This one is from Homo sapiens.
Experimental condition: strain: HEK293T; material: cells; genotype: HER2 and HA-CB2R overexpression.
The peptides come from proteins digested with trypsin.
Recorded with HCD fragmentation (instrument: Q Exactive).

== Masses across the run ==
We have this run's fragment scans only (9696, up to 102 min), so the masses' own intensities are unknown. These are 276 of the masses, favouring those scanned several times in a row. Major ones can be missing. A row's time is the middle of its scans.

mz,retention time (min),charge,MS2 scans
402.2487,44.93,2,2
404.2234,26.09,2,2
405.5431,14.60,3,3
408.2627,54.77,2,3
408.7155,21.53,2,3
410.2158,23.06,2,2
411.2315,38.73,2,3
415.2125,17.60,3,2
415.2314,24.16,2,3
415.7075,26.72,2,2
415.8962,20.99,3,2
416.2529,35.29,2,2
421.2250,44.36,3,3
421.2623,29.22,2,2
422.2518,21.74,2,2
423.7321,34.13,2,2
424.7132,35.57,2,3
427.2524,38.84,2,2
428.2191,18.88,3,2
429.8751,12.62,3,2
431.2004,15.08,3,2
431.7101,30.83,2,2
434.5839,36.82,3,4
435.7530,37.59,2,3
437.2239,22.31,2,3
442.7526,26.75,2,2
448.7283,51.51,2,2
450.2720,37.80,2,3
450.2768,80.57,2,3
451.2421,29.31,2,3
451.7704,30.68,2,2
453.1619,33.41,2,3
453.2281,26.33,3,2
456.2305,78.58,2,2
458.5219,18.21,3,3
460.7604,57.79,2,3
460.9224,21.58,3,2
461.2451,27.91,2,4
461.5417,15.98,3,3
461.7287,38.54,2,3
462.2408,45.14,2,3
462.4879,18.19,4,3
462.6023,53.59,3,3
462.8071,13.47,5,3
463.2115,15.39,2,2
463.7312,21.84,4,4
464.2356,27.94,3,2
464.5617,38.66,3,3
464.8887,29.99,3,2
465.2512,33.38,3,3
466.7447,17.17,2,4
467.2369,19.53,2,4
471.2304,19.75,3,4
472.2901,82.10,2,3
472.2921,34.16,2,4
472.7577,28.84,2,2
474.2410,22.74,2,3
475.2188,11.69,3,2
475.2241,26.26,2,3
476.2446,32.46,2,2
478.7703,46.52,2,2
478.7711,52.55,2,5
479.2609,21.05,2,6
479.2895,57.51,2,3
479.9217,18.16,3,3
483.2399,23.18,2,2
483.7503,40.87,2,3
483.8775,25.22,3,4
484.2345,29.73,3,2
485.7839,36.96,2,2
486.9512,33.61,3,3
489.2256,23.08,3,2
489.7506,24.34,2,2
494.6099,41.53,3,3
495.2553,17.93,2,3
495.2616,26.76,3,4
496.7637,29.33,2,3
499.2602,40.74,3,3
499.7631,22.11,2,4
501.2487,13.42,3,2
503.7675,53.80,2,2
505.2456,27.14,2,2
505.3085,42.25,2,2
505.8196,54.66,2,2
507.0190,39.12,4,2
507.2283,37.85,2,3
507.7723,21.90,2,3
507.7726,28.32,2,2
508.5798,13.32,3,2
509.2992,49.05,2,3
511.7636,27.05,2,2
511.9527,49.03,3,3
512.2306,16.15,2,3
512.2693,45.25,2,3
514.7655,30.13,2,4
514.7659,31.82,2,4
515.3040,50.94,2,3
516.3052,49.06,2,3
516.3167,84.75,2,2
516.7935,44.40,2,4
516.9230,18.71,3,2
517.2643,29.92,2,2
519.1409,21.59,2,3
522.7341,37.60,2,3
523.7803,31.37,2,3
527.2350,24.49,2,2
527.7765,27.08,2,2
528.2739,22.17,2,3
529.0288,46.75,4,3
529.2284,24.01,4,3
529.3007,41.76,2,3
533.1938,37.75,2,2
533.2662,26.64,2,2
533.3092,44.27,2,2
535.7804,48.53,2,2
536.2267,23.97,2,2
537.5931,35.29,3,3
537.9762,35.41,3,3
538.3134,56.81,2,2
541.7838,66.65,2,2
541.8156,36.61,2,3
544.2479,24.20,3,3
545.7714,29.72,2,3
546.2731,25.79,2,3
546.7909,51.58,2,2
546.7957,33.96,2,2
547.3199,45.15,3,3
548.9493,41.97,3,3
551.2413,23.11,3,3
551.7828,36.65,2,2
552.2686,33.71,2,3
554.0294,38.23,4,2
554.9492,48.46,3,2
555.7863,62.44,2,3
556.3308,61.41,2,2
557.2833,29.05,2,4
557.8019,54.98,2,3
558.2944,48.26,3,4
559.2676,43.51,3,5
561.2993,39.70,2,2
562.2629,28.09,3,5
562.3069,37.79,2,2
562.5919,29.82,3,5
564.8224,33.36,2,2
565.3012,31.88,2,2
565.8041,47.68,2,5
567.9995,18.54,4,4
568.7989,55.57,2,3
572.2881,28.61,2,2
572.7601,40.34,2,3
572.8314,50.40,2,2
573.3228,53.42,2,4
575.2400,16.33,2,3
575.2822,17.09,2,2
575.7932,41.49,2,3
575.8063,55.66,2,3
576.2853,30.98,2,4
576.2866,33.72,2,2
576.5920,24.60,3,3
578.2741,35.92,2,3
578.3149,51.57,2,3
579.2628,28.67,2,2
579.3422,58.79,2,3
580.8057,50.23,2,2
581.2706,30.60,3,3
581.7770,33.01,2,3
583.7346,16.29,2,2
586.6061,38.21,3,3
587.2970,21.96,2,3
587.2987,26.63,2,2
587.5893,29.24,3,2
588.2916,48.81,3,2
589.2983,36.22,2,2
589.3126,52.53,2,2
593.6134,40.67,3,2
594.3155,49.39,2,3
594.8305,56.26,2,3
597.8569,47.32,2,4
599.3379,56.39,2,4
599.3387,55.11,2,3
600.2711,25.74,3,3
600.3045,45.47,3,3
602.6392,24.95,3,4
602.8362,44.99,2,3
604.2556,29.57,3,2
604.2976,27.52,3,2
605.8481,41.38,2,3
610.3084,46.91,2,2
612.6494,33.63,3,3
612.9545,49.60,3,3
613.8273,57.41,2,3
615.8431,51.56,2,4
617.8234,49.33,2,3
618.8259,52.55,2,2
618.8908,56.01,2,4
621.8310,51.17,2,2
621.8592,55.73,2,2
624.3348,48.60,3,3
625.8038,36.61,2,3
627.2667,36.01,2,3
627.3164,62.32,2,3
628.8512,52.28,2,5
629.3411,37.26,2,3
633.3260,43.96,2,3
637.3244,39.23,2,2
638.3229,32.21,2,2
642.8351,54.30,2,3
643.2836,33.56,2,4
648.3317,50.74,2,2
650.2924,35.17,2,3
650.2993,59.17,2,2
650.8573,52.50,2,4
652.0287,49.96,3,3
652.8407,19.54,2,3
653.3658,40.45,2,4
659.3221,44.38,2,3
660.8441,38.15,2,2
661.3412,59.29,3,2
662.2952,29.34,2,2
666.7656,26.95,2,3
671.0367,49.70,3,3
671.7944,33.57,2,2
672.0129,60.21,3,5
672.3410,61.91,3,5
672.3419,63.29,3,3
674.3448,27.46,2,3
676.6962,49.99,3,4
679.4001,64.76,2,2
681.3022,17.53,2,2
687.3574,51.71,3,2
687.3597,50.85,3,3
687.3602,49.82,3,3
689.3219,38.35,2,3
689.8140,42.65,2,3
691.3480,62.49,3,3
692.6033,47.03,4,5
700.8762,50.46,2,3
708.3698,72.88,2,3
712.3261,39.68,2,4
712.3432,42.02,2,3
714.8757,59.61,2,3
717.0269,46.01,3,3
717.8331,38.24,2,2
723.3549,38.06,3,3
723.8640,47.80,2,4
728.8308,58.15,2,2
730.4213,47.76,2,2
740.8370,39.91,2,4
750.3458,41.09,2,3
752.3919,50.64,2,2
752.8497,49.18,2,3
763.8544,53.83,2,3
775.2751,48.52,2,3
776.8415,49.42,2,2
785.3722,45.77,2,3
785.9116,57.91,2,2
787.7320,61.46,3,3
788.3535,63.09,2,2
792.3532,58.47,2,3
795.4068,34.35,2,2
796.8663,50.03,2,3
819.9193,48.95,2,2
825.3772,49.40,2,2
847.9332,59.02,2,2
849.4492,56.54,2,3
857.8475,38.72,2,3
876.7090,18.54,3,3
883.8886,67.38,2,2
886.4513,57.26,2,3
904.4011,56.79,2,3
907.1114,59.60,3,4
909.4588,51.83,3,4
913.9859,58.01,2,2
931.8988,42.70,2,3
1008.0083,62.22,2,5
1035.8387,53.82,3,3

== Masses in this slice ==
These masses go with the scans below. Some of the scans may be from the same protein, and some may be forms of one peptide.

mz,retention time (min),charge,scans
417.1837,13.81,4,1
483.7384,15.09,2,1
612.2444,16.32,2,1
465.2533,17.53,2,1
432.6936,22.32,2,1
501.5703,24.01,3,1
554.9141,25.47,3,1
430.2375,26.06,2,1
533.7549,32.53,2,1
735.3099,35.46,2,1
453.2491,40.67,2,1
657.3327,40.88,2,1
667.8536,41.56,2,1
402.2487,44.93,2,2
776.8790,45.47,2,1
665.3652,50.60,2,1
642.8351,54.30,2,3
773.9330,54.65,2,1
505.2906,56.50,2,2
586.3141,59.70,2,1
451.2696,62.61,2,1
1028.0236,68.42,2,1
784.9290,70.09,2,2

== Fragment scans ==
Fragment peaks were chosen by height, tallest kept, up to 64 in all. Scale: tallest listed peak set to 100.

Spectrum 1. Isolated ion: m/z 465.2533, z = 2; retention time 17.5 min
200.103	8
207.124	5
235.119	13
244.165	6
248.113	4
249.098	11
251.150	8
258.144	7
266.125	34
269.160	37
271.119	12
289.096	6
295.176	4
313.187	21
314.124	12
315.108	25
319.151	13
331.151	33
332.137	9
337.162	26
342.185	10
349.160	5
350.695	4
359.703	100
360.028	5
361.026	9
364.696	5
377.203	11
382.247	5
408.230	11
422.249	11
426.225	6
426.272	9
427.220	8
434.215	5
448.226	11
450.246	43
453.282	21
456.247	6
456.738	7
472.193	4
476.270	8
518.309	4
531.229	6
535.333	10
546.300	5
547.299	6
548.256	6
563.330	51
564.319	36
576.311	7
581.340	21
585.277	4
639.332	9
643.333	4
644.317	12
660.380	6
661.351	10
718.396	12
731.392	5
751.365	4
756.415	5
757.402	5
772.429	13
Peptide: NPHQALLH, 99%
Source protein: Receptor tyrosine-protein kinase erbB-2 (ERBB2, P04626)
Fragment matches: y(2) (269.16), y(3) (382.25), y(4) (453.28), y(5) (581.34), y(6) (718.40), y(6)^2 (359.70), y(7)^2 (408.23), b(3) (349.16), b(5) (548.26), y(2)-H2O (251.15), y(5)-NH3 (564.32), b(3)-H2O (331.15), b(3)-NH3 (332.14), b(5)-NH3 (531.23), b(6)-H2O (643.33), b(6)-NH3 (644.32), b(7)-H2O (756.42), b(7)-NH3 (757.40), parent-H2O^2 (456.25), parent-NH3^2 (456.74), int. QA (200.10), int. PH-CO (207.12), int. PH (235.12), int. HQ (266.13), int. QAL (313.19), int. HQA (337.16), int. QALL (426.27), int. PHQA (434.22), int. HQAL (450.25), int. PHQAL (547.30), int. PHQALL (660.38)

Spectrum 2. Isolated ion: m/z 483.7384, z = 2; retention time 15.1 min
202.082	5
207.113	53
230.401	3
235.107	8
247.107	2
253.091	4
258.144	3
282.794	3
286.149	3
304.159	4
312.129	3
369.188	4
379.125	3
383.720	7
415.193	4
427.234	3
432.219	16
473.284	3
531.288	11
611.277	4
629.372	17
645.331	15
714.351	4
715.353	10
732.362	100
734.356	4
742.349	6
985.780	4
Peptide: AYSNVQER, 99%
Source protein: Protein cereblon (CRBN, Q96SW2)
Fragment matches: y(2) (304.16), y(3) (432.22), y(4) (531.29), y(5) (645.33), y(6) (732.36), b(2) (235.11), y(2)-H2O (286.15), y(3)-NH3 (415.19), y(6)-H2O (714.35), a(2) (207.11), int. SN (202.08)

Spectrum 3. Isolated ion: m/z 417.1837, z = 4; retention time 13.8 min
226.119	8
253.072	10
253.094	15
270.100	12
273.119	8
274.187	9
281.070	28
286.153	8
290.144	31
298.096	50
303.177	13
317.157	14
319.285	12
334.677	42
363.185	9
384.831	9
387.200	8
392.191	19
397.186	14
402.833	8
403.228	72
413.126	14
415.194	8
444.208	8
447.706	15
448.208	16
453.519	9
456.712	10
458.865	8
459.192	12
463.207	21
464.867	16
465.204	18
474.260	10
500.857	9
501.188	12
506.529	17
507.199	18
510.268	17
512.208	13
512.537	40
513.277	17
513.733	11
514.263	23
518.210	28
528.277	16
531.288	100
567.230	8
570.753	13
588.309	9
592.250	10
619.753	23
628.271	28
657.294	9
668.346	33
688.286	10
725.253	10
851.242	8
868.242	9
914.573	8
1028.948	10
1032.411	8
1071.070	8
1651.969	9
Peptide: LC(cam)HDNNEDHQLDR, 99%
Source protein: RING finger and CHY zinc finger domain-containing protein 1 (RCHY1, Q96PM5)
Fragment matches: y(2) (290.14), y(3) (403.23), y(4) (531.29), y(5) (668.35), y(5)^2 (334.68), y(6)^2 (392.19), y(7)^2 (456.71), y(8)^2 (513.73), y(9)^2 (570.75), y(10)^2 (628.27), y(11)^3 (464.87), y(12)^3 (518.21), y(2)-NH3 (273.12), y(4)-H2O (513.28), y(4)-NH3 (514.26), y(7)-H2O^2 (447.71), y(10)-NH3^2 (619.75), y(11)-NH3^2 (688.29), int. HD (253.09), int. C(cam)H-CO (270.10), int. C(cam)H (298.10), int. C(cam)HD (413.13), y(7)-H2O^2+i (448.21), y(11)^3+i (465.20)

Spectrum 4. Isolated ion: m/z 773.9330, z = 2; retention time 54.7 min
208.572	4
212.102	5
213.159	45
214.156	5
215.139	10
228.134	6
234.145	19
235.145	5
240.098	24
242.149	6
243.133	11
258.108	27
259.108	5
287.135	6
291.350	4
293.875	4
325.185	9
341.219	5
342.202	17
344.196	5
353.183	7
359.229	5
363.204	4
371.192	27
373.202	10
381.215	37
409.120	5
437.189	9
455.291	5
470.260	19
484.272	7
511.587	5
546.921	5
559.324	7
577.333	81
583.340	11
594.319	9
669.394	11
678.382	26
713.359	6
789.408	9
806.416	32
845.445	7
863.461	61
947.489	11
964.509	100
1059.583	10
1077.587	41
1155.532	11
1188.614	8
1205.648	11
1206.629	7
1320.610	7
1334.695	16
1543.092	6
Peptide: VLEQLTGQTPVFSK, 99%
Source protein: Large ribosomal subunit protein uL5 (RPL11, P62913)
Fragment matches: y(2) (234.15), y(3) (381.22), y(5) (577.33), y(6) (678.38), y(8) (863.46), y(9) (964.51), y(10) (1077.59), y(11) (1205.65), y(12) (1334.70), b(2) (213.16), b(3) (342.20), b(4) (470.26), b(5) (583.34), y(3)-H2O (363.20), y(5)-H2O (559.32), y(7)-NH3 (789.41), y(8)-H2O (845.45), y(9)-NH3 (947.49), y(10)-H2O (1059.58), y(11)-NH3 (1188.61), y(11)-H2O^2 (594.32), int. QL-CO (214.16), int. LT (215.14), int. EQ-H2O (240.10), int. QL (242.15), int. LE (243.13), int. EQ (258.11), int. TGQ (287.14), int. PVF (344.20), int. LEQ-H2O (353.18), int. LEQ (371.19)

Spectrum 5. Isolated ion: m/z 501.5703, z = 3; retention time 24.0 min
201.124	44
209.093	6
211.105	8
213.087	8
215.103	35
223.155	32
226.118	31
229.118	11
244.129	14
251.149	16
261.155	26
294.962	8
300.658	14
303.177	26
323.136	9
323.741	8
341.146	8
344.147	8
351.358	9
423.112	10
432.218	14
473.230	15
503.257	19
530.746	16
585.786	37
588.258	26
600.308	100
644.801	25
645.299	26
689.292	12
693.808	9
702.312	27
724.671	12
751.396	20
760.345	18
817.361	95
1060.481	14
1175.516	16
Peptide: VDLDDKGC(cam)PAEQR, 99%
Source protein: Receptor tyrosine-protein kinase erbB-2 (ERBB2, P04626)
Fragment matches: y(2) (303.18), y(3) (432.22), y(4) (503.26), y(5) (600.31), y(5)^2 (300.66), y(6) (760.35), y(7) (817.36), y(8)^2 (473.23), y(9) (1060.48), y(9)^2 (530.75), y(10) (1175.52), y(10)^2 (588.26), y(11)^2 (644.80), y(12)^2 (702.31), b(2) (215.10), y(12)-NH3^2 (693.81), int. DL-CO (201.12), int. DL (229.12), int. DK (244.13), int. DLD (344.15), y(11)^2+i (645.30)

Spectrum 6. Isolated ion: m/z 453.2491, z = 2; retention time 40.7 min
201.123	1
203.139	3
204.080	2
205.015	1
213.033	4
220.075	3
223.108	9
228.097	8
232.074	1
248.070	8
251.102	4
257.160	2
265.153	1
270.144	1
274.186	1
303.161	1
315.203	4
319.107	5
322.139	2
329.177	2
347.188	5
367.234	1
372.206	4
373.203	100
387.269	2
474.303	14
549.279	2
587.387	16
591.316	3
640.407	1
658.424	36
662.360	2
Peptide: SC(cam)ALSLVR, 99%
Source protein: ATP-dependent RNA helicase A (DHX9, Q08211)
Fragment matches: y(2) (274.19), y(3) (387.27), y(4) (474.30), y(5) (587.39), y(6) (658.42), b(2) (248.07), b(3) (319.11), y(2)-NH3 (257.16), y(6)-H2O (640.41), a(2) (220.08)

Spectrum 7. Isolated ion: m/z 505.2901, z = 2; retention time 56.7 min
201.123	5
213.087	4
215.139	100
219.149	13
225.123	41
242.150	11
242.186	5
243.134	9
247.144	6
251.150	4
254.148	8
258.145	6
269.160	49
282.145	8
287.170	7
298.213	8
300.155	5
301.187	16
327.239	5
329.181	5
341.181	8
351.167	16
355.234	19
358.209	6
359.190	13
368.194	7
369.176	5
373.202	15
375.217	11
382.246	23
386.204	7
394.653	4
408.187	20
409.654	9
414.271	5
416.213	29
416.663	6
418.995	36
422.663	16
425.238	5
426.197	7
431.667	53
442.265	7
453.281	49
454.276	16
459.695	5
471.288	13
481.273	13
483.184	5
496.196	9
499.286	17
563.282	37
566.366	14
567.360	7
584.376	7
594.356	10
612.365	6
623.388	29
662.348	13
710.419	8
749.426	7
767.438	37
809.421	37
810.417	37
Peptide: ELGSGLALIH, 99%
Source protein: Receptor tyrosine-protein kinase erbB-2 (ERBB2, P04626)
Fragment matches: y(2) (269.16), y(3) (382.25), y(4) (453.28), y(5) (566.37), y(6) (623.39), y(7) (710.42), y(8) (767.44), b(2) (243.13), b(3) (300.16), y(2)-H2O (251.15), y(8)-H2O (749.43), y(8)-H2O^2 (375.22), b(2)-H2O (225.12), b(3)-H2O (282.15), b(4)-H2O (369.18), b(5)-H2O (426.20), a(2) (215.14), int. GLA (242.15), int. LGS (258.15), int. LAL (298.21), int. SGLA (329.18), int. GLAL (355.23)

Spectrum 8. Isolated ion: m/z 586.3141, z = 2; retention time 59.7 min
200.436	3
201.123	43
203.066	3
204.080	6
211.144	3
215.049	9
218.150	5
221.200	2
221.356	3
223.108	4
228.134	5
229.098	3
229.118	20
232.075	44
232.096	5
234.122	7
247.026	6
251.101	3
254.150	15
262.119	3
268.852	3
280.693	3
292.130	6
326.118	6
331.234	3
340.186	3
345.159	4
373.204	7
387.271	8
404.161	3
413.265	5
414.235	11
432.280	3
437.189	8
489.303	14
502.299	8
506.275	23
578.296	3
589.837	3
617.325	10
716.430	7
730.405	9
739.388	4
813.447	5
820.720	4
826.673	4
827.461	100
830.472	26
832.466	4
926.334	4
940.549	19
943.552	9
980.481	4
Peptide: AC(cam)LPIDDVLR, 99%
Source protein: Protein cereblon (CRBN, Q96SW2)
Fragment matches: y(3) (387.27), y(4) (502.30), y(5) (617.33), y(6) (730.41), y(7) (827.46), y(7)^2 (414.24), y(8) (940.55), b(2) (232.08), b(3) (345.16), a(2) (204.08), int. ID-CO (201.12), int. LP (211.14), int. ID (229.12)

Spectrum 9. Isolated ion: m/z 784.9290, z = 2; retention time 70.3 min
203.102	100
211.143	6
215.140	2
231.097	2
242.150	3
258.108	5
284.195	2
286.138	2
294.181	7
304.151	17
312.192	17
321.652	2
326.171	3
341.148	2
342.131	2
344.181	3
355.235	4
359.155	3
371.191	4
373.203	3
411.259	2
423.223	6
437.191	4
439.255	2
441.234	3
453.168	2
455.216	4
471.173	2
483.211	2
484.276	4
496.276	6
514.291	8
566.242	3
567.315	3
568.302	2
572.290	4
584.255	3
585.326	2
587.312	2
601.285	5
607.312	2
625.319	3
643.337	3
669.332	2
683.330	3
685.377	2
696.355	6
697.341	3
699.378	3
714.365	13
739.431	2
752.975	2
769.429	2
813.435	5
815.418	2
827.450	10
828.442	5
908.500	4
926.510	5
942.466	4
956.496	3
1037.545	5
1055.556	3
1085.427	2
Peptide: LLQETELVEPLTPS, 99%
Source protein: Receptor tyrosine-protein kinase erbB-2 (ERBB2, P04626)
Fragment matches: y(2) (203.10), y(3) (304.15), y(5) (514.29), y(6) (643.34), b(3) (355.24), b(4) (484.28), b(5) (585.33), b(6) (714.37), b(7) (827.45), b(8) (926.51), b(9) (1055.56), y(3)-H2O (286.14), y(5)-H2O (496.28), y(6)-H2O (625.32), b(5)-H2O (567.32), b(5)-NH3 (568.30), b(6)-H2O (696.36), b(6)-NH3 (697.34), b(8)-H2O (908.50), b(9)-H2O (1037.55), int. PL (211.14), int. LT (215.14), int. ET (231.10), int. LQ (242.15), int. QE (258.11), int. PLT-H2O (294.18), int. PLT (312.19), int. VEP (326.17), int. QET-H2O (341.15), int. TEL (344.18), int. QET (359.16), int. LQE (371.19), int. LVEP (439.26), int. EPLT (441.23)

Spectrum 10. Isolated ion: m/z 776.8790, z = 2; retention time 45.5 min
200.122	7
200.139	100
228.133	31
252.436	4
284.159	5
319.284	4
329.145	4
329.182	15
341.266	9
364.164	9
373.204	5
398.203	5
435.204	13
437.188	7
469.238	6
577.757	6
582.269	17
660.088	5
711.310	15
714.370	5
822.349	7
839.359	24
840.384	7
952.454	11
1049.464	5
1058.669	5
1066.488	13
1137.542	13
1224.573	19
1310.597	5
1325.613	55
Peptide: (cam)-AVTSANIQEFAGC(cam)K, 70%
Source protein: Receptor tyrosine-protein kinase erbB-2 (ERBB2, P04626), if the peptide is right
Fragment matches: y(3) (364.16), y(4) (435.20), y(5) (582.27), y(6) (711.31), y(7) (839.36), y(8) (952.45), y(9) (1066.49), y(10) (1137.54), y(11) (1224.57), y(12) (1325.61), b(2) (228.13), b(3) (329.18), b(7) (714.37), y(7)-NH3 (822.35), y(9)-NH3 (1049.46), b(4)-H2O (398.20), b(5)-H2O (469.24), a(2) (200.14)

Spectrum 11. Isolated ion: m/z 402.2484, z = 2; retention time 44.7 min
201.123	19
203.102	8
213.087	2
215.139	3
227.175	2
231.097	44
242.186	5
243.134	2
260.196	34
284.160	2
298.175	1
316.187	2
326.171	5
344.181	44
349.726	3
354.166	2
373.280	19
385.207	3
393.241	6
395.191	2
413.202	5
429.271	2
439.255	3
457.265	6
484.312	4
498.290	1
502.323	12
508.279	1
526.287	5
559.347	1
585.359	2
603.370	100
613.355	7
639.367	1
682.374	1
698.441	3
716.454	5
Peptide: SLTEILK, 99%
Source protein: Receptor tyrosine-protein kinase erbB-2 (ERBB2, P04626) (or a close relative)
Fragment matches: y(2) (260.20), y(3) (373.28), y(4) (502.32), y(5) (603.37), y(6) (716.45), b(2) (201.12), y(2)-H2O (242.19), y(4)-H2O (484.31), y(5)-H2O (585.36), y(6)-H2O (698.44), y(6)-H2O^2 (349.73), b(3)-H2O (284.16), b(4)-H2O (413.20), b(5)-H2O (526.29), b(6)-H2O (639.37), parent-H2O^2 (393.24), int. TE-CO (203.10), int. TE-H2O (213.09), int. LT (215.14), int. IL (227.18), int. TE (231.10), int. EI (243.13), int. LTE-H2O (326.17), int. LTE (344.18), int. LTEI (457.27)

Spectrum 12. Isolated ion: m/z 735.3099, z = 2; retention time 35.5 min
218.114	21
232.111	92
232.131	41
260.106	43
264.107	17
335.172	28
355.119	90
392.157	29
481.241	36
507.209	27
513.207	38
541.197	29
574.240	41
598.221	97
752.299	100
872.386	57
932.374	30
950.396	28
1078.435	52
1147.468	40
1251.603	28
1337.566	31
Peptide: GHC(cam)WGPGPTQC(cam)VN, 99%
Source protein: Receptor tyrosine-protein kinase erbB-2 (ERBB2, P04626)
Fragment matches: y(2) (232.13), y(3) (392.16), y(8) (872.39), b(3) (355.12), b(4) (541.20), b(5) (598.22), b(7) (752.30), b(9) (950.40), b(10) (1078.44), b(12) (1337.57), b(9)-H2O (932.37), a(4) (513.21), int. C(cam)V-CO (232.11), int. C(cam)V (260.11), int. PGPTQ (481.24)

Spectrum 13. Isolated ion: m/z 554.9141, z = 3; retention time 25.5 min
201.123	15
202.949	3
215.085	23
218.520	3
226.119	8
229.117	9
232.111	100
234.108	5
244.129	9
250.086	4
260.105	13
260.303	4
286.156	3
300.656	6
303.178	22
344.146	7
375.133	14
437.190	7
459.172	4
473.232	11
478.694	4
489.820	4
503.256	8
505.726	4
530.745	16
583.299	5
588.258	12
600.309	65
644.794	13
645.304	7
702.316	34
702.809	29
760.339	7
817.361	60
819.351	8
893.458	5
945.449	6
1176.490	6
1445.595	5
Compared with scan 5, this peptide measures about 160.03 Da heavier. Recurring here: that scan's y(5)^2, y(6), y(7), y(8)^2, y(9)^2, y(10)^2, y(11)^2 and y(12)^2. Shifted by that mass: scan 5's b(2) to 375.13 (b(3) here).
Peptide: C(cam)VDLDDKGC(cam)PAEQR, 99%
Source protein: Receptor tyrosine-protein kinase erbB-2 (ERBB2, P04626)
Fragment matches: y(2) (303.18), y(4) (503.26), y(5) (600.31), y(5)^2 (300.66), y(6) (760.34), y(7) (817.36), y(8) (945.45), y(8)^2 (473.23), y(9)^2 (530.75), y(10)^2 (588.26), y(11)^2 (644.79), y(12)^2 (702.32), b(2) (260.11), b(3) (375.13), a(2) (232.11), int. DL-CO (201.12), int. DL (229.12), int. DK (244.13), int. DLD (344.15), int. DLDD (459.17)

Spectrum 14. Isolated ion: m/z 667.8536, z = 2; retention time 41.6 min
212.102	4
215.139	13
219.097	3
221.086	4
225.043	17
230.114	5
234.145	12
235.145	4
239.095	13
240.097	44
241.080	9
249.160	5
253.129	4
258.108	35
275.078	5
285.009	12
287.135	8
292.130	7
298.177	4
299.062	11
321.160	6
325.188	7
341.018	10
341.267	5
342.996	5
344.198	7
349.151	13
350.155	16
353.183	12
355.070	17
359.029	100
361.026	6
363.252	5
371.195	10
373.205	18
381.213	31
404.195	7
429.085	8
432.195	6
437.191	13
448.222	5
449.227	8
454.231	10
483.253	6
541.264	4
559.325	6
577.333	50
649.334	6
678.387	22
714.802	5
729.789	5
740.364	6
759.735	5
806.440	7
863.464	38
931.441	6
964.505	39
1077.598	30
Relative to scan 4, this peptide measures about 212.16 Da lighter. Recurring here: scan 4's y(2), y(3), y(5), y(6), y(8), y(9) and y(10). Moved by the same mass: that scan's b(4) to 258.11 (b(2) here).
Peptide: EQLTGQTPVFSK, 99%
Source protein: Large ribosomal subunit protein uL5 (RPL11, P62913)
Fragment matches: y(2) (234.15), y(3) (381.21), y(5) (577.33), y(6) (678.39), y(7) (806.44), y(8) (863.46), y(9) (964.51), y(10) (1077.60), b(2) (258.11), b(3) (371.20), y(5)-H2O (559.33), b(2)-H2O (240.10), b(2)-NH3 (241.08), b(3)-H2O (353.18), b(4)-H2O (454.23), b(7)-H2O (740.36), a(2) (230.11), int. LT (215.14), int. TGQ (287.14), int. TPV (298.18), int. PVF (344.20)

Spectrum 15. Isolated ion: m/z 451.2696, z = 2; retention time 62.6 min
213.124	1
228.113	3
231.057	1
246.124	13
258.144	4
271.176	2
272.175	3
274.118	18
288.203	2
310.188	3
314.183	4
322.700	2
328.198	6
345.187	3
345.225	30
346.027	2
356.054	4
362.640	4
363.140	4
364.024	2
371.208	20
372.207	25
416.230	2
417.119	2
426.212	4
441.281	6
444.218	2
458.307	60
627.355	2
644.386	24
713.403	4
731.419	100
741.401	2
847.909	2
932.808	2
Peptide: GISWLGLR, 99%
Source protein: Receptor tyrosine-protein kinase erbB-2 (ERBB2, P04626)
Fragment matches: y(2) (288.20), y(3) (345.23), y(4) (458.31), y(5) (644.39), y(5)^2 (322.70), y(6) (731.42), b(3) (258.14), y(2)-NH3 (271.18), y(3)-NH3 (328.20), y(4)-NH3 (441.28), y(5)-NH3 (627.36), y(5)-NH3^2 (314.18), y(6)-H2O (713.40), b(4)-H2O (426.21), int. SW-CO (246.12), int. SW (274.12)

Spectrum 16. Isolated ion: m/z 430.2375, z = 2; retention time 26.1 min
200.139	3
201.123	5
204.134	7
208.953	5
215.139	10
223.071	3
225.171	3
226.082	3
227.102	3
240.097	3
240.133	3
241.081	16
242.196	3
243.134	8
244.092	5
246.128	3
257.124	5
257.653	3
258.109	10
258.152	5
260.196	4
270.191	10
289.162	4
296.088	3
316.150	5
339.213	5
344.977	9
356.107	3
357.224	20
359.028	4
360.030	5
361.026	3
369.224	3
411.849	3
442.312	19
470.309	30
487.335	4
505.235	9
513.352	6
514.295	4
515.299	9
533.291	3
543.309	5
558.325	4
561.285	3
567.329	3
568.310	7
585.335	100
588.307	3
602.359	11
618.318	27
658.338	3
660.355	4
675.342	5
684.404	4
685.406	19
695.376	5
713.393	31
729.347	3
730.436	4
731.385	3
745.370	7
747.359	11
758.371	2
Peptide: RISLDQQ, 85%
Source protein: RING finger and CHY zinc finger domain-containing protein 1 (RCHY1, Q96PM5)
Fragment matches: b(2) (270.19), b(3) (357.22), b(4) (470.31), b(5) (585.34), b(6) (713.39), y(2)-H2O (257.12), y(2)-NH3 (258.11), b(3)-H2O (339.21), b(5)-H2O (567.33), b(5)-NH3 (568.31), b(6)-H2O (695.38), a(2) (242.20), a(4) (442.31), int. IS (201.12), int. DQ (244.09), int. SLD (316.15)

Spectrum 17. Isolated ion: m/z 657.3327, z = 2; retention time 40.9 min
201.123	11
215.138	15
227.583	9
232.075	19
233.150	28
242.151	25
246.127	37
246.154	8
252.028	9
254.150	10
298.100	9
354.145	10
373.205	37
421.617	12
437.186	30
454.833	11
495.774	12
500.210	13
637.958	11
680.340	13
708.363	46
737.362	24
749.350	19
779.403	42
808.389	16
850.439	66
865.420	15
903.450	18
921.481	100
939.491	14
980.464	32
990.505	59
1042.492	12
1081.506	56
Peptide: LQISHEAAAC(cam)IT, 99%
Source protein: ATP-dependent RNA helicase A (DHX9, Q08211)
Fragment matches: y(2) (233.15), b(2) (242.15), b(6) (708.36), b(7) (779.40), b(8) (850.44), b(9) (921.48), b(10) (1081.51), y(2)-H2O (215.14), int. IS (201.12), int. AC(cam) (232.08)

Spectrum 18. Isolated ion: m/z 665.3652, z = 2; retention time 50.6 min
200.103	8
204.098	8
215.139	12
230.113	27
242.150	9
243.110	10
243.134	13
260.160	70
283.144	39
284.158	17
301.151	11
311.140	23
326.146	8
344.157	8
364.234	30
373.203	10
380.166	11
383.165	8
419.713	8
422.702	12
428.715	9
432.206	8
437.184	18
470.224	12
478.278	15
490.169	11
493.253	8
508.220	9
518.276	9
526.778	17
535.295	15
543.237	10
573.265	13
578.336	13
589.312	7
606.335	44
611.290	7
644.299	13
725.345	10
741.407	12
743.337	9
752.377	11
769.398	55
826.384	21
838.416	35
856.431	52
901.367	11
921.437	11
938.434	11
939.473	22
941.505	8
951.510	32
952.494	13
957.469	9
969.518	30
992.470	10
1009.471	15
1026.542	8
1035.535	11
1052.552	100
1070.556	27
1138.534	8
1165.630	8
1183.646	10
Peptide: ILHNGAYSLTLQ, 99%
Source protein: Receptor tyrosine-protein kinase erbB-2 (ERBB2, P04626)
Fragment matches: y(2) (260.16), b(3) (364.23), b(4) (478.28), b(5) (535.30), b(6) (606.34), b(7) (769.40), b(8) (856.43), b(8)^2 (428.72), b(9) (969.52), b(10) (1070.56), b(11) (1183.65), y(2)-H2O (242.15), y(2)-NH3 (243.13), b(5)-NH3 (518.28), b(6)-NH3 (589.31), b(7)-NH3 (752.38), b(8)-H2O (838.42), b(8)-H2O^2 (419.71), b(9)-H2O (951.51), b(9)-NH3 (952.49), b(10)-H2O (1052.55), b(10)-H2O^2 (526.78), b(11)-H2O (1165.63), a(7) (741.41), int. LT (215.14), int. NGA (243.11), int. HNGA (380.17)

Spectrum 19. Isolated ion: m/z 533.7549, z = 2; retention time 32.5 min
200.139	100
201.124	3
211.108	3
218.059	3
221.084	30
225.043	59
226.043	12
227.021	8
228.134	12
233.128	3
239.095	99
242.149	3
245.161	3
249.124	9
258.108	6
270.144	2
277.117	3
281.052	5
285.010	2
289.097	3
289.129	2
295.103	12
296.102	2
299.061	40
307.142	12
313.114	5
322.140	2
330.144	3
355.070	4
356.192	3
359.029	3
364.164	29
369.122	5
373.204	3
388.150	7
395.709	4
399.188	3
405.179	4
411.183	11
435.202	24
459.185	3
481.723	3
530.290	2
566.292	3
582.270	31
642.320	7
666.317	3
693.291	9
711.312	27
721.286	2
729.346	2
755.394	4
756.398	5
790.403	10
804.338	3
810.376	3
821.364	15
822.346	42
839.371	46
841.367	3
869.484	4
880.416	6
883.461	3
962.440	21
Peptide: NIQEFAGC(cam)K, 99%
Source protein: Receptor tyrosine-protein kinase erbB-2 (ERBB2, P04626)
Fragment matches: y(2) (307.14), y(3) (364.16), y(4) (435.20), y(5) (582.27), y(6) (711.31), y(7) (839.37), b(2) (228.13), b(3) (356.19), y(7)-H2O (821.36), y(7)-NH3 (822.35), y(7)-H2O^2 (411.18), b(2)-NH3 (211.11), a(2) (200.14), int. GC(cam) (218.06), int. IQ (242.15), int. EF-CO (249.12), int. QE (258.11), int. EF (277.12), int. AGC(cam) (289.10), int. QEF (405.18)

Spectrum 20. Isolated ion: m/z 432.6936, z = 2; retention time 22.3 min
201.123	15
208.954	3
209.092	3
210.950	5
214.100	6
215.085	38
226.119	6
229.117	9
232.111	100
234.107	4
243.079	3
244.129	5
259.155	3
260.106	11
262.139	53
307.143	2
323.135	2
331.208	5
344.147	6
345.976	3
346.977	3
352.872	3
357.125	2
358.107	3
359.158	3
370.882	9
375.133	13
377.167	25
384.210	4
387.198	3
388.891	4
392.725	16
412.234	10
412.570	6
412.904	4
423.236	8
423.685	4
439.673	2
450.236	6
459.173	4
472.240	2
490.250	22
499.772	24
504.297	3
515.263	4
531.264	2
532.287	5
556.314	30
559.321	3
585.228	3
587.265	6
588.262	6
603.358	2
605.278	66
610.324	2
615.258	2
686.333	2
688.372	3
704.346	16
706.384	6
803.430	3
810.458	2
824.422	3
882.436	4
Peptide: C(cam)VDLDDK, 99%
Source protein: Receptor tyrosine-protein kinase erbB-2 (ERBB2, P04626)
Fragment matches: y(2) (262.14), y(3) (377.17), y(4) (490.25), y(5) (605.28), y(6) (704.35), b(2) (260.11), b(3) (375.13), y(2)-H2O (244.13), y(3)-H2O (359.16), y(4)-H2O (472.24), y(5)-H2O (587.27), y(6)-H2O (686.33), b(3)-H2O (357.13), b(5)-H2O (585.23), a(2) (232.11), parent-H2O^2 (423.69), int. DL-CO (201.12), int. DL (229.12), int. DLD (344.15), int. DLDD (459.17)

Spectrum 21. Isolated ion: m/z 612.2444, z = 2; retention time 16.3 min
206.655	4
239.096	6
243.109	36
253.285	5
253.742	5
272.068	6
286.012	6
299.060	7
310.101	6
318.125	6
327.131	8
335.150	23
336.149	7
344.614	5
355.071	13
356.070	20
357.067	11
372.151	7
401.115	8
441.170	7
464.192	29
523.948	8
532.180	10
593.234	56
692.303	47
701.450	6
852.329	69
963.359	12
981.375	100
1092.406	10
Peptide: (cam)-GQEC(cam)VEEC(cam)R, 75%
Source protein: Receptor tyrosine-protein kinase erbB-2 (ERBB2, P04626), if the peptide is right
Fragment matches: y(2) (335.15), y(3) (464.19), y(4) (593.23), y(5) (692.30), y(6) (852.33), y(7) (981.38), b(2) (243.11), b(3) (372.15), b(4) (532.18), y(2)-NH3 (318.13), y(7)-H2O (963.36), y(8)-NH3 (1092.41)

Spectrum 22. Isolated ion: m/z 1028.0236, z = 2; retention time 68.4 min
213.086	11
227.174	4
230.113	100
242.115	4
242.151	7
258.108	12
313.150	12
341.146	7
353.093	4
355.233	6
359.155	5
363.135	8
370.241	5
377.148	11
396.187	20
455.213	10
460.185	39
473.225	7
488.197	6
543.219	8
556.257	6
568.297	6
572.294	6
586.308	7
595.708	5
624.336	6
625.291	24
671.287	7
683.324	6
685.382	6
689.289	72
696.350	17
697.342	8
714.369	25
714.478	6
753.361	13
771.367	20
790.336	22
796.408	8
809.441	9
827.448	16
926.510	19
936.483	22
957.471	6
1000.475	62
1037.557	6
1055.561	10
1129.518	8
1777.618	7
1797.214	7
Against scan 9, the neutral mass is about 486.19 Da heavier. Shared peaks include that scan's b(3), b(6), b(7), b(8) and b(9). Shifted by that mass: that scan's y(2) to 689.29 (y(7) here), y(3) to 790.34 (y(8) here), y(5) to 1000.48 (y(10) here), y(6) to 1129.52 (y(11) here).
Peptide: LLQETELVEPLTPSGAM(ox)PN, 99%
Source protein: Receptor tyrosine-protein kinase erbB-2 (ERBB2, P04626)
Fragment matches: y(2) (230.11), y(3) (377.15), y(7) (689.29), y(8) (790.34), y(10) (1000.48), y(11) (1129.52), b(2) (227.17), b(3) (355.23), b(6) (714.37), b(7) (827.45), b(8) (926.51), b(9) (1055.56), y(2)-NH3 (213.09), y(3)-CH4SO (313.15), y(7)-CH4SO (625.29), y(7)-H2O (671.29), b(5)-NH3 (568.30), b(6)-H2O (696.35), b(6)-NH3 (697.34), b(7)-H2O (809.44), b(9)-H2O (1037.56), int. PSG (242.12), int. LQ (242.15), int. QE (258.11), int. QET-H2O (341.15), int. QET (359.16), int. SGAM(ox) (363.14), int. PSGAM(ox) (460.19), int. ETEL (473.23), int. QETE (488.20)

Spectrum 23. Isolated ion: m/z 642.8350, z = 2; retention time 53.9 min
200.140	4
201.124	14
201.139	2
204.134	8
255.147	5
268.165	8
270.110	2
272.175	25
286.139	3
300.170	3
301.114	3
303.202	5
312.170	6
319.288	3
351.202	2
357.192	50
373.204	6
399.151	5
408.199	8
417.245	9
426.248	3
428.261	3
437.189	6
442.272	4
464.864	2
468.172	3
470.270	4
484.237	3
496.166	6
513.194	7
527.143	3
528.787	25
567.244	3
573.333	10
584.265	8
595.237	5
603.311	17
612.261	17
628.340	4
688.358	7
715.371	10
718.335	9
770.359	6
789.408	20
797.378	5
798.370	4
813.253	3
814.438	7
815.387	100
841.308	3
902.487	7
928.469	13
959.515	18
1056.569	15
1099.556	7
Peptide: none found

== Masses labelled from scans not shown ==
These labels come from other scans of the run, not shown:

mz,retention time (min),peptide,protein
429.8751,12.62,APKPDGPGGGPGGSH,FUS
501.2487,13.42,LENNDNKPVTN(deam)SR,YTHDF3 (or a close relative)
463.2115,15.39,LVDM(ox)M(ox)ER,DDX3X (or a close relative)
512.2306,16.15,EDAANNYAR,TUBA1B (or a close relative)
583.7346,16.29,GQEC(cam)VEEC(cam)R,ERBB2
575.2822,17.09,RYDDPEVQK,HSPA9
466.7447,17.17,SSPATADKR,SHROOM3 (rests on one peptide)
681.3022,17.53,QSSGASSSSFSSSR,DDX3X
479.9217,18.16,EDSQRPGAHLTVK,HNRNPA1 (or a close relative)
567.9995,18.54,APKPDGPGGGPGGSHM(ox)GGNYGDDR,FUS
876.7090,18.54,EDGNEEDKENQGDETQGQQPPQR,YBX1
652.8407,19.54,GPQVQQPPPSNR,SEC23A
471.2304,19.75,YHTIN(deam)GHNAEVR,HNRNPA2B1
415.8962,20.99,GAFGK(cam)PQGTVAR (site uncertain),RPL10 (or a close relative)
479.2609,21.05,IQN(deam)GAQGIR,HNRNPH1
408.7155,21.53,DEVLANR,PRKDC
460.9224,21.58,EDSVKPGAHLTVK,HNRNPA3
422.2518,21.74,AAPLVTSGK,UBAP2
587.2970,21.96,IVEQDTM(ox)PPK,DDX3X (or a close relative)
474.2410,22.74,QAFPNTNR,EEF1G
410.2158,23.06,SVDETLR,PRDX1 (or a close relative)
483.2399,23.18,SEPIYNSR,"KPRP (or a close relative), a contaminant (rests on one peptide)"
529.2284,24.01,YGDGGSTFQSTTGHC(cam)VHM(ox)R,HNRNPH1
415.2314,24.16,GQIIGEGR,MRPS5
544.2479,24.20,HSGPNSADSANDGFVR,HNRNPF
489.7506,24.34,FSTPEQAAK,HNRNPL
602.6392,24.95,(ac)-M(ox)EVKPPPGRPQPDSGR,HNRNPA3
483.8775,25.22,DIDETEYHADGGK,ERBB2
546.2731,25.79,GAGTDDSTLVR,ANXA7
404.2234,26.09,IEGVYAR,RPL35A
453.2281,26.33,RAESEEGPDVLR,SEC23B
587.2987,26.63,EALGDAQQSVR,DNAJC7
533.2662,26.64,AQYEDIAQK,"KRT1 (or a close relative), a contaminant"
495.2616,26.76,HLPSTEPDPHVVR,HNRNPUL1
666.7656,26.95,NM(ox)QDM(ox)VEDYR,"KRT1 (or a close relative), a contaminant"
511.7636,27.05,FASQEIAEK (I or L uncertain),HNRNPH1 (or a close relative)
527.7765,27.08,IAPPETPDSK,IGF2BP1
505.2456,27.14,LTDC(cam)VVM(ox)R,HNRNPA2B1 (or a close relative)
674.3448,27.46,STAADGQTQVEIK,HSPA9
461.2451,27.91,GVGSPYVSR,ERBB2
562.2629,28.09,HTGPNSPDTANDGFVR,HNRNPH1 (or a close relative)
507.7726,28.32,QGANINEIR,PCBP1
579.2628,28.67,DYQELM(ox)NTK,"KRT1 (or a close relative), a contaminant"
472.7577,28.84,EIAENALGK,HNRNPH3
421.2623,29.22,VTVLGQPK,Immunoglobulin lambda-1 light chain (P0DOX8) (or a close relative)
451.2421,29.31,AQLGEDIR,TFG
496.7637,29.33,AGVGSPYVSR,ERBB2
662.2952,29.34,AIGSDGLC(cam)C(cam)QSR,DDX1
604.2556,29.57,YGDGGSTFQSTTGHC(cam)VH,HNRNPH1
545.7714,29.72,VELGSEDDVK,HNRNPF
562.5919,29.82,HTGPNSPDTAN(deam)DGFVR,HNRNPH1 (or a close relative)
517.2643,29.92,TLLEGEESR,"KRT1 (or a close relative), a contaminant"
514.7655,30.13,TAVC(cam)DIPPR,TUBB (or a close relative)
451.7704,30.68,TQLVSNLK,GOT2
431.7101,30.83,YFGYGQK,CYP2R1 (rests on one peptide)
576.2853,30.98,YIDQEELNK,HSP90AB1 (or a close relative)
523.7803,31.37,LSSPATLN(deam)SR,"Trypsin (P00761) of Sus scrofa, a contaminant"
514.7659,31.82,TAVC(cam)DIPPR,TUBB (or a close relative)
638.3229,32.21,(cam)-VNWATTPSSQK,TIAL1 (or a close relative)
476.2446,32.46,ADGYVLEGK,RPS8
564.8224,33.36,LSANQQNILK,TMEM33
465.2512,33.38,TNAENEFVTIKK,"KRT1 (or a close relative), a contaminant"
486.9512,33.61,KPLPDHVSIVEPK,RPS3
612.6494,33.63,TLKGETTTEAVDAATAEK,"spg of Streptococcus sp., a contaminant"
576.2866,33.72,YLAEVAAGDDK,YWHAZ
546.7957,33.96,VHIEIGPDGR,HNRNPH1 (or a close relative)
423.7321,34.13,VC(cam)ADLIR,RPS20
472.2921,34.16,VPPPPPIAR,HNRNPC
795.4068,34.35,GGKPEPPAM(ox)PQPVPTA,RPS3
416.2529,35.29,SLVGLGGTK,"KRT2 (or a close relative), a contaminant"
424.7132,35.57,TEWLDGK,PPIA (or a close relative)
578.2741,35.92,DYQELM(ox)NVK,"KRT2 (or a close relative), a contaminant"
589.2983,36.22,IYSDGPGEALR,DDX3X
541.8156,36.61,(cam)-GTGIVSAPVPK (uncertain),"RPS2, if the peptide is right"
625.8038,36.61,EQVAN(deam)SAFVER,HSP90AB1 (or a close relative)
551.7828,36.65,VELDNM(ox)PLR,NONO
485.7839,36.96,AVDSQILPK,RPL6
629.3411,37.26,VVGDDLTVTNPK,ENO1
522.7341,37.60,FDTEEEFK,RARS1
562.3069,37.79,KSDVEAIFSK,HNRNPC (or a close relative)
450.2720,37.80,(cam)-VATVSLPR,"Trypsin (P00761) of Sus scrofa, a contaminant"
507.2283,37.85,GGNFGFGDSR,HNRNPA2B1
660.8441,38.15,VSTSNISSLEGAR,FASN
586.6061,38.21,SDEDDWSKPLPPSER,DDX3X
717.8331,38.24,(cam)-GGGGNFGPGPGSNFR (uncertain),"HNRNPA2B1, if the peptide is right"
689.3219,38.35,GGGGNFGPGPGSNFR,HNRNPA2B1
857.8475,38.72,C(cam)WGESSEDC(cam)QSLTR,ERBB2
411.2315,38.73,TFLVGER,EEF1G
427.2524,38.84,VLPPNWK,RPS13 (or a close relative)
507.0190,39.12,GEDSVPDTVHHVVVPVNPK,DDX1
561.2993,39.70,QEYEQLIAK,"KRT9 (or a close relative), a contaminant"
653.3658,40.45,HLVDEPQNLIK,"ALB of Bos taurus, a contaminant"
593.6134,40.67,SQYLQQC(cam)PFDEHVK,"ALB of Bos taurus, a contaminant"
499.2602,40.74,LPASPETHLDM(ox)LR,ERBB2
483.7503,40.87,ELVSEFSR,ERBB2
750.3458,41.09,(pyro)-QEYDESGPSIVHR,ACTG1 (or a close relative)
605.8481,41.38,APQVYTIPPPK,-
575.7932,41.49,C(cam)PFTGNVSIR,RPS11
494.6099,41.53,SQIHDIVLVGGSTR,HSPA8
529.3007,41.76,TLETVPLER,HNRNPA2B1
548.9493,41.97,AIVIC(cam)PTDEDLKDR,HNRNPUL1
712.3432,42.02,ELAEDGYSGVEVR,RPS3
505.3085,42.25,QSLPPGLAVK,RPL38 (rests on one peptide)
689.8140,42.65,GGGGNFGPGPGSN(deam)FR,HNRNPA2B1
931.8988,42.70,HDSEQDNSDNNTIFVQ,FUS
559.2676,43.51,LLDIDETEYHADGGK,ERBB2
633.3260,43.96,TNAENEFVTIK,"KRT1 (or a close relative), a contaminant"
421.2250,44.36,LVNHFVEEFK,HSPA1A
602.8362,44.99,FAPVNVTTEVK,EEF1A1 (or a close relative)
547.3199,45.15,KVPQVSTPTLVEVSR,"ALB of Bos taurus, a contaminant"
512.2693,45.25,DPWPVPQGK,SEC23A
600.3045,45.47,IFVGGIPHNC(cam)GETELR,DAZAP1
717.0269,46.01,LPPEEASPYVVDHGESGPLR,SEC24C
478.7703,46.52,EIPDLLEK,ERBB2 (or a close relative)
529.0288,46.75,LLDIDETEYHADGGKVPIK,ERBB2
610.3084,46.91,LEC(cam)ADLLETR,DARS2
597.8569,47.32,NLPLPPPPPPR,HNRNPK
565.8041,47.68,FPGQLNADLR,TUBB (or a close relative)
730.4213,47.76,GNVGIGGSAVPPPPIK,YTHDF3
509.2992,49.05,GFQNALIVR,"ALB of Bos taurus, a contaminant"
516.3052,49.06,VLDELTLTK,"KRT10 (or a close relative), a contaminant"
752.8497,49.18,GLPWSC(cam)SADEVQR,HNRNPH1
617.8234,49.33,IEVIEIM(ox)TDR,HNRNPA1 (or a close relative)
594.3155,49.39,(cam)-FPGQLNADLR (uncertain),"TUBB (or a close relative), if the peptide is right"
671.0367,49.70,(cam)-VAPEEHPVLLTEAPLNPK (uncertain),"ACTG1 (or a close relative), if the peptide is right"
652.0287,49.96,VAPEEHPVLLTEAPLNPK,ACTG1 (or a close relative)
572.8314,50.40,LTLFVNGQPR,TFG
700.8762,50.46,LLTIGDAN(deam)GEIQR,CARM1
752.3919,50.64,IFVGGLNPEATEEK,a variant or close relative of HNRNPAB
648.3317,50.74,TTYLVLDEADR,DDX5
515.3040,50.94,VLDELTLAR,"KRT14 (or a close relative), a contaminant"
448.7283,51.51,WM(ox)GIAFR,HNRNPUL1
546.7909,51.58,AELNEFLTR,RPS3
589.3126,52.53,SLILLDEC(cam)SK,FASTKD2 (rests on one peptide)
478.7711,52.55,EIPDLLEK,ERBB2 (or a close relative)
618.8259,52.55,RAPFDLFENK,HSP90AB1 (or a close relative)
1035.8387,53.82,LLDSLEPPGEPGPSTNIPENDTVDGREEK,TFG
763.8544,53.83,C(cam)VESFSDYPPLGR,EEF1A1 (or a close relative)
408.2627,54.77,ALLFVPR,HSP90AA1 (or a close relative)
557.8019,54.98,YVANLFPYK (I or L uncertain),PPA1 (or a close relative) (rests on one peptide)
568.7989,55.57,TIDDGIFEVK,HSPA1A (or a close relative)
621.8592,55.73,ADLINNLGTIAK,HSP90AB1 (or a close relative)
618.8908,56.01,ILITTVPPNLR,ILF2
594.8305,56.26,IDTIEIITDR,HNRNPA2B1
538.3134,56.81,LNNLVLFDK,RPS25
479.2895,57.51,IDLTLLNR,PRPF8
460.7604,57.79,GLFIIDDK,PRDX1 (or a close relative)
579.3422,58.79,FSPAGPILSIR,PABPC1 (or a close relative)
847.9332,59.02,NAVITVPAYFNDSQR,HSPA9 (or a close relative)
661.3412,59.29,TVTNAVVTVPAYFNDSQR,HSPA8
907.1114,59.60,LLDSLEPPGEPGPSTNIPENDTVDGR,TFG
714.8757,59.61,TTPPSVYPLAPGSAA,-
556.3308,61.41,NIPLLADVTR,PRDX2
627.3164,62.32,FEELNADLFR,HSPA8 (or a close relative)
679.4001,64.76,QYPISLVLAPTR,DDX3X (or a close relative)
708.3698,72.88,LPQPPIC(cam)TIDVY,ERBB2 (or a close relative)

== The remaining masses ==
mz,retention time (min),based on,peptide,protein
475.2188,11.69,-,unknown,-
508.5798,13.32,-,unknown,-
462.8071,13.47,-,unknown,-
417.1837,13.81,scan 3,LC(cam)HDNNEDHQLDR,RCHY1
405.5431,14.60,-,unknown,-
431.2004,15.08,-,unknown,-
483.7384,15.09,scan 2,AYSNVQER,CRBN
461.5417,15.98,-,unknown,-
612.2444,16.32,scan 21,(cam)-GQEC(cam)VEEC(cam)R (uncertain),"ERBB2, if the peptide is right"
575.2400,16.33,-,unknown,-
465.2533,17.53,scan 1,NPHQALLH,ERBB2
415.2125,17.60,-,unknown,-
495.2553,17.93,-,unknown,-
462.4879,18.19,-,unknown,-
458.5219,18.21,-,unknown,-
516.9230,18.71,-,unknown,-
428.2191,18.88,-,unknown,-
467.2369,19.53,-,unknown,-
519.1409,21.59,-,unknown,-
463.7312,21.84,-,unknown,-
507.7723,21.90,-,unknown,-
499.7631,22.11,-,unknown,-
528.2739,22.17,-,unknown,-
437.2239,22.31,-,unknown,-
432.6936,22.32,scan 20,C(cam)VDLDDK,ERBB2
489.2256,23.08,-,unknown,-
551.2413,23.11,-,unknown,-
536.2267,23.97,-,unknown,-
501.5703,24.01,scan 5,VDLDDKGC(cam)PAEQR,ERBB2
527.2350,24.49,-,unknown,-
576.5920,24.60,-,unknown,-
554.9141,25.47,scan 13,C(cam)VDLDDKGC(cam)PAEQR,ERBB2
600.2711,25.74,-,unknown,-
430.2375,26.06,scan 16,RISLDQQ,RCHY1
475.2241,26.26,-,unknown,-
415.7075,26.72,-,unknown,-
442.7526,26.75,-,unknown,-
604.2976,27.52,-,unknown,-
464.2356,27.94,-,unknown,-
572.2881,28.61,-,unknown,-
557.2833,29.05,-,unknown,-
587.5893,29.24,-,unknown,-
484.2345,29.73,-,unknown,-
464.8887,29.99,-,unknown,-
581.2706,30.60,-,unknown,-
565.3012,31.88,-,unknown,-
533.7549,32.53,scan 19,NIQEFAGC(cam)K,ERBB2
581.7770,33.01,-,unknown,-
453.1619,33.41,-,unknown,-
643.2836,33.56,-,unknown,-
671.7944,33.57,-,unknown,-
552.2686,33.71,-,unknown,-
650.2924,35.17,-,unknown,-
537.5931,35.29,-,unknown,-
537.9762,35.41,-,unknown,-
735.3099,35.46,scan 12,GHC(cam)WGPGPTQC(cam)VN,ERBB2
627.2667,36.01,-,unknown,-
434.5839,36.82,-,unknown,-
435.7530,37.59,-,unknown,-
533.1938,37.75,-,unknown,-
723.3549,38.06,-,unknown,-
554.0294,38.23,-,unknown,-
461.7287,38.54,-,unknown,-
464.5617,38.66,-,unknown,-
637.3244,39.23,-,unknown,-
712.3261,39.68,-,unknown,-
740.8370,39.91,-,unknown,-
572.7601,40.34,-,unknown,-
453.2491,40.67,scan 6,SC(cam)ALSLVR,DHX9
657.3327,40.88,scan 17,LQISHEAAAC(cam)IT,DHX9
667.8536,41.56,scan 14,EQLTGQTPVFSK,RPL11
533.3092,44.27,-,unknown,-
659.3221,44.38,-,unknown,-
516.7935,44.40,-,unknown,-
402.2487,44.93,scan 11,SLTEILK,ERBB2 (or a close relative)
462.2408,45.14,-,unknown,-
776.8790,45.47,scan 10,(cam)-AVTSANIQEFAGC(cam)K (uncertain),"ERBB2, if the peptide is right"
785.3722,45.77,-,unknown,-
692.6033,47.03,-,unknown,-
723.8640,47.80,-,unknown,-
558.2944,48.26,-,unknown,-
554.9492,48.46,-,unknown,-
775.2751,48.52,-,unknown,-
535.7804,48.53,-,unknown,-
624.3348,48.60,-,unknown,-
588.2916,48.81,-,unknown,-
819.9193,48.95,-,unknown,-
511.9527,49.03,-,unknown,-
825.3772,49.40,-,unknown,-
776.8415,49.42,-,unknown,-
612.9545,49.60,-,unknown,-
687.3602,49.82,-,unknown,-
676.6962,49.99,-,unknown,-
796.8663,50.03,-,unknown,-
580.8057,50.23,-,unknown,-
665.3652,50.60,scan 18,ILHNGAYSLTLQ,ERBB2
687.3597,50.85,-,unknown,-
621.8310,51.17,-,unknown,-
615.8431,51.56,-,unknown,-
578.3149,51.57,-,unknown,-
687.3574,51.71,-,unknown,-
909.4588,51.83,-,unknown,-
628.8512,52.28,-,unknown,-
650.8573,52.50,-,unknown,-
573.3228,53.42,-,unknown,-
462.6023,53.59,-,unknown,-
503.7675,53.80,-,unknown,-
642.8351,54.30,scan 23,unknown,-
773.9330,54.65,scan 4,VLEQLTGQTPVFSK,RPL11
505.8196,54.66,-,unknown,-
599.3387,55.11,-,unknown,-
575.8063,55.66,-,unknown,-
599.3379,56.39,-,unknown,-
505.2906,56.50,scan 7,ELGSGLALIH,ERBB2
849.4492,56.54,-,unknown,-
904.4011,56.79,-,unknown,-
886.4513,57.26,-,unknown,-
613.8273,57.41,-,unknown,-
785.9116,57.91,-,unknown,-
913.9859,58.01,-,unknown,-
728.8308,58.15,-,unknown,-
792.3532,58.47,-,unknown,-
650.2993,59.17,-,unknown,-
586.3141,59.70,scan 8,AC(cam)LPIDDVLR,CRBN
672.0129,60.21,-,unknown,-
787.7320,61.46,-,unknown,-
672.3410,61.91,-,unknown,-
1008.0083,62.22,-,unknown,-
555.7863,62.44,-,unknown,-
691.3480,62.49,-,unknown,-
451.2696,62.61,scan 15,GISWLGLR,ERBB2
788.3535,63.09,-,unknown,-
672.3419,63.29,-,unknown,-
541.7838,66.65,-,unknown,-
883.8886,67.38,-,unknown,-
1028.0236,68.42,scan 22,LLQETELVEPLTPSGAM(ox)PN,ERBB2
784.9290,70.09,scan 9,LLQETELVEPLTPS,ERBB2
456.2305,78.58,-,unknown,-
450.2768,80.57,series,"probably a PEG-type polymer or detergent, in a series with steps of C2H4O",-
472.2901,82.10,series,"probably a PEG-type polymer or detergent, in a series with steps of C2H4O",-
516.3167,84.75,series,"probably a PEG-type polymer or detergent, in a series with steps of C2H4O",-

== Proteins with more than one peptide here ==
- Scans 1, 5, 7, 9, 11, 12, 13, 15, 18, 19, 20 and 22: 12 peptides of Receptor tyrosine-protein kinase erbB-2 (ERBB2, P04626). These scans cover residues 144-150, 360-368, 435-446, 449-456, 460-469, 488-495, 518-530, 634-647 and 690-708 of its 1255 residues. 1 of the peptides could also come from a close relative. Scans 10 and 21 may belong here too.
- Scans 2 and 8: 2 peptides of Protein cereblon (CRBN, Q96SW2). These scans cover residues 124-131 and 286-295 of its 442 residues.
- Scans 3 and 16: 2 peptides of RING finger and CHY zinc finger domain-containing protein 1 (RCHY1, Q96PM5). These scans cover residues 42-54 and 255-261 of its 261 residues.
- Scans 4 and 14: 2 peptides of Large ribosomal subunit protein uL5 (RPL11, P62913). These scans cover residues 39-52 of its 178 residues.
- Scans 6 and 17: 2 peptides of ATP-dependent RNA helicase A (DHX9, Q08211). These scans cover residues 241-248 and 1090-1101 of its 1270 residues.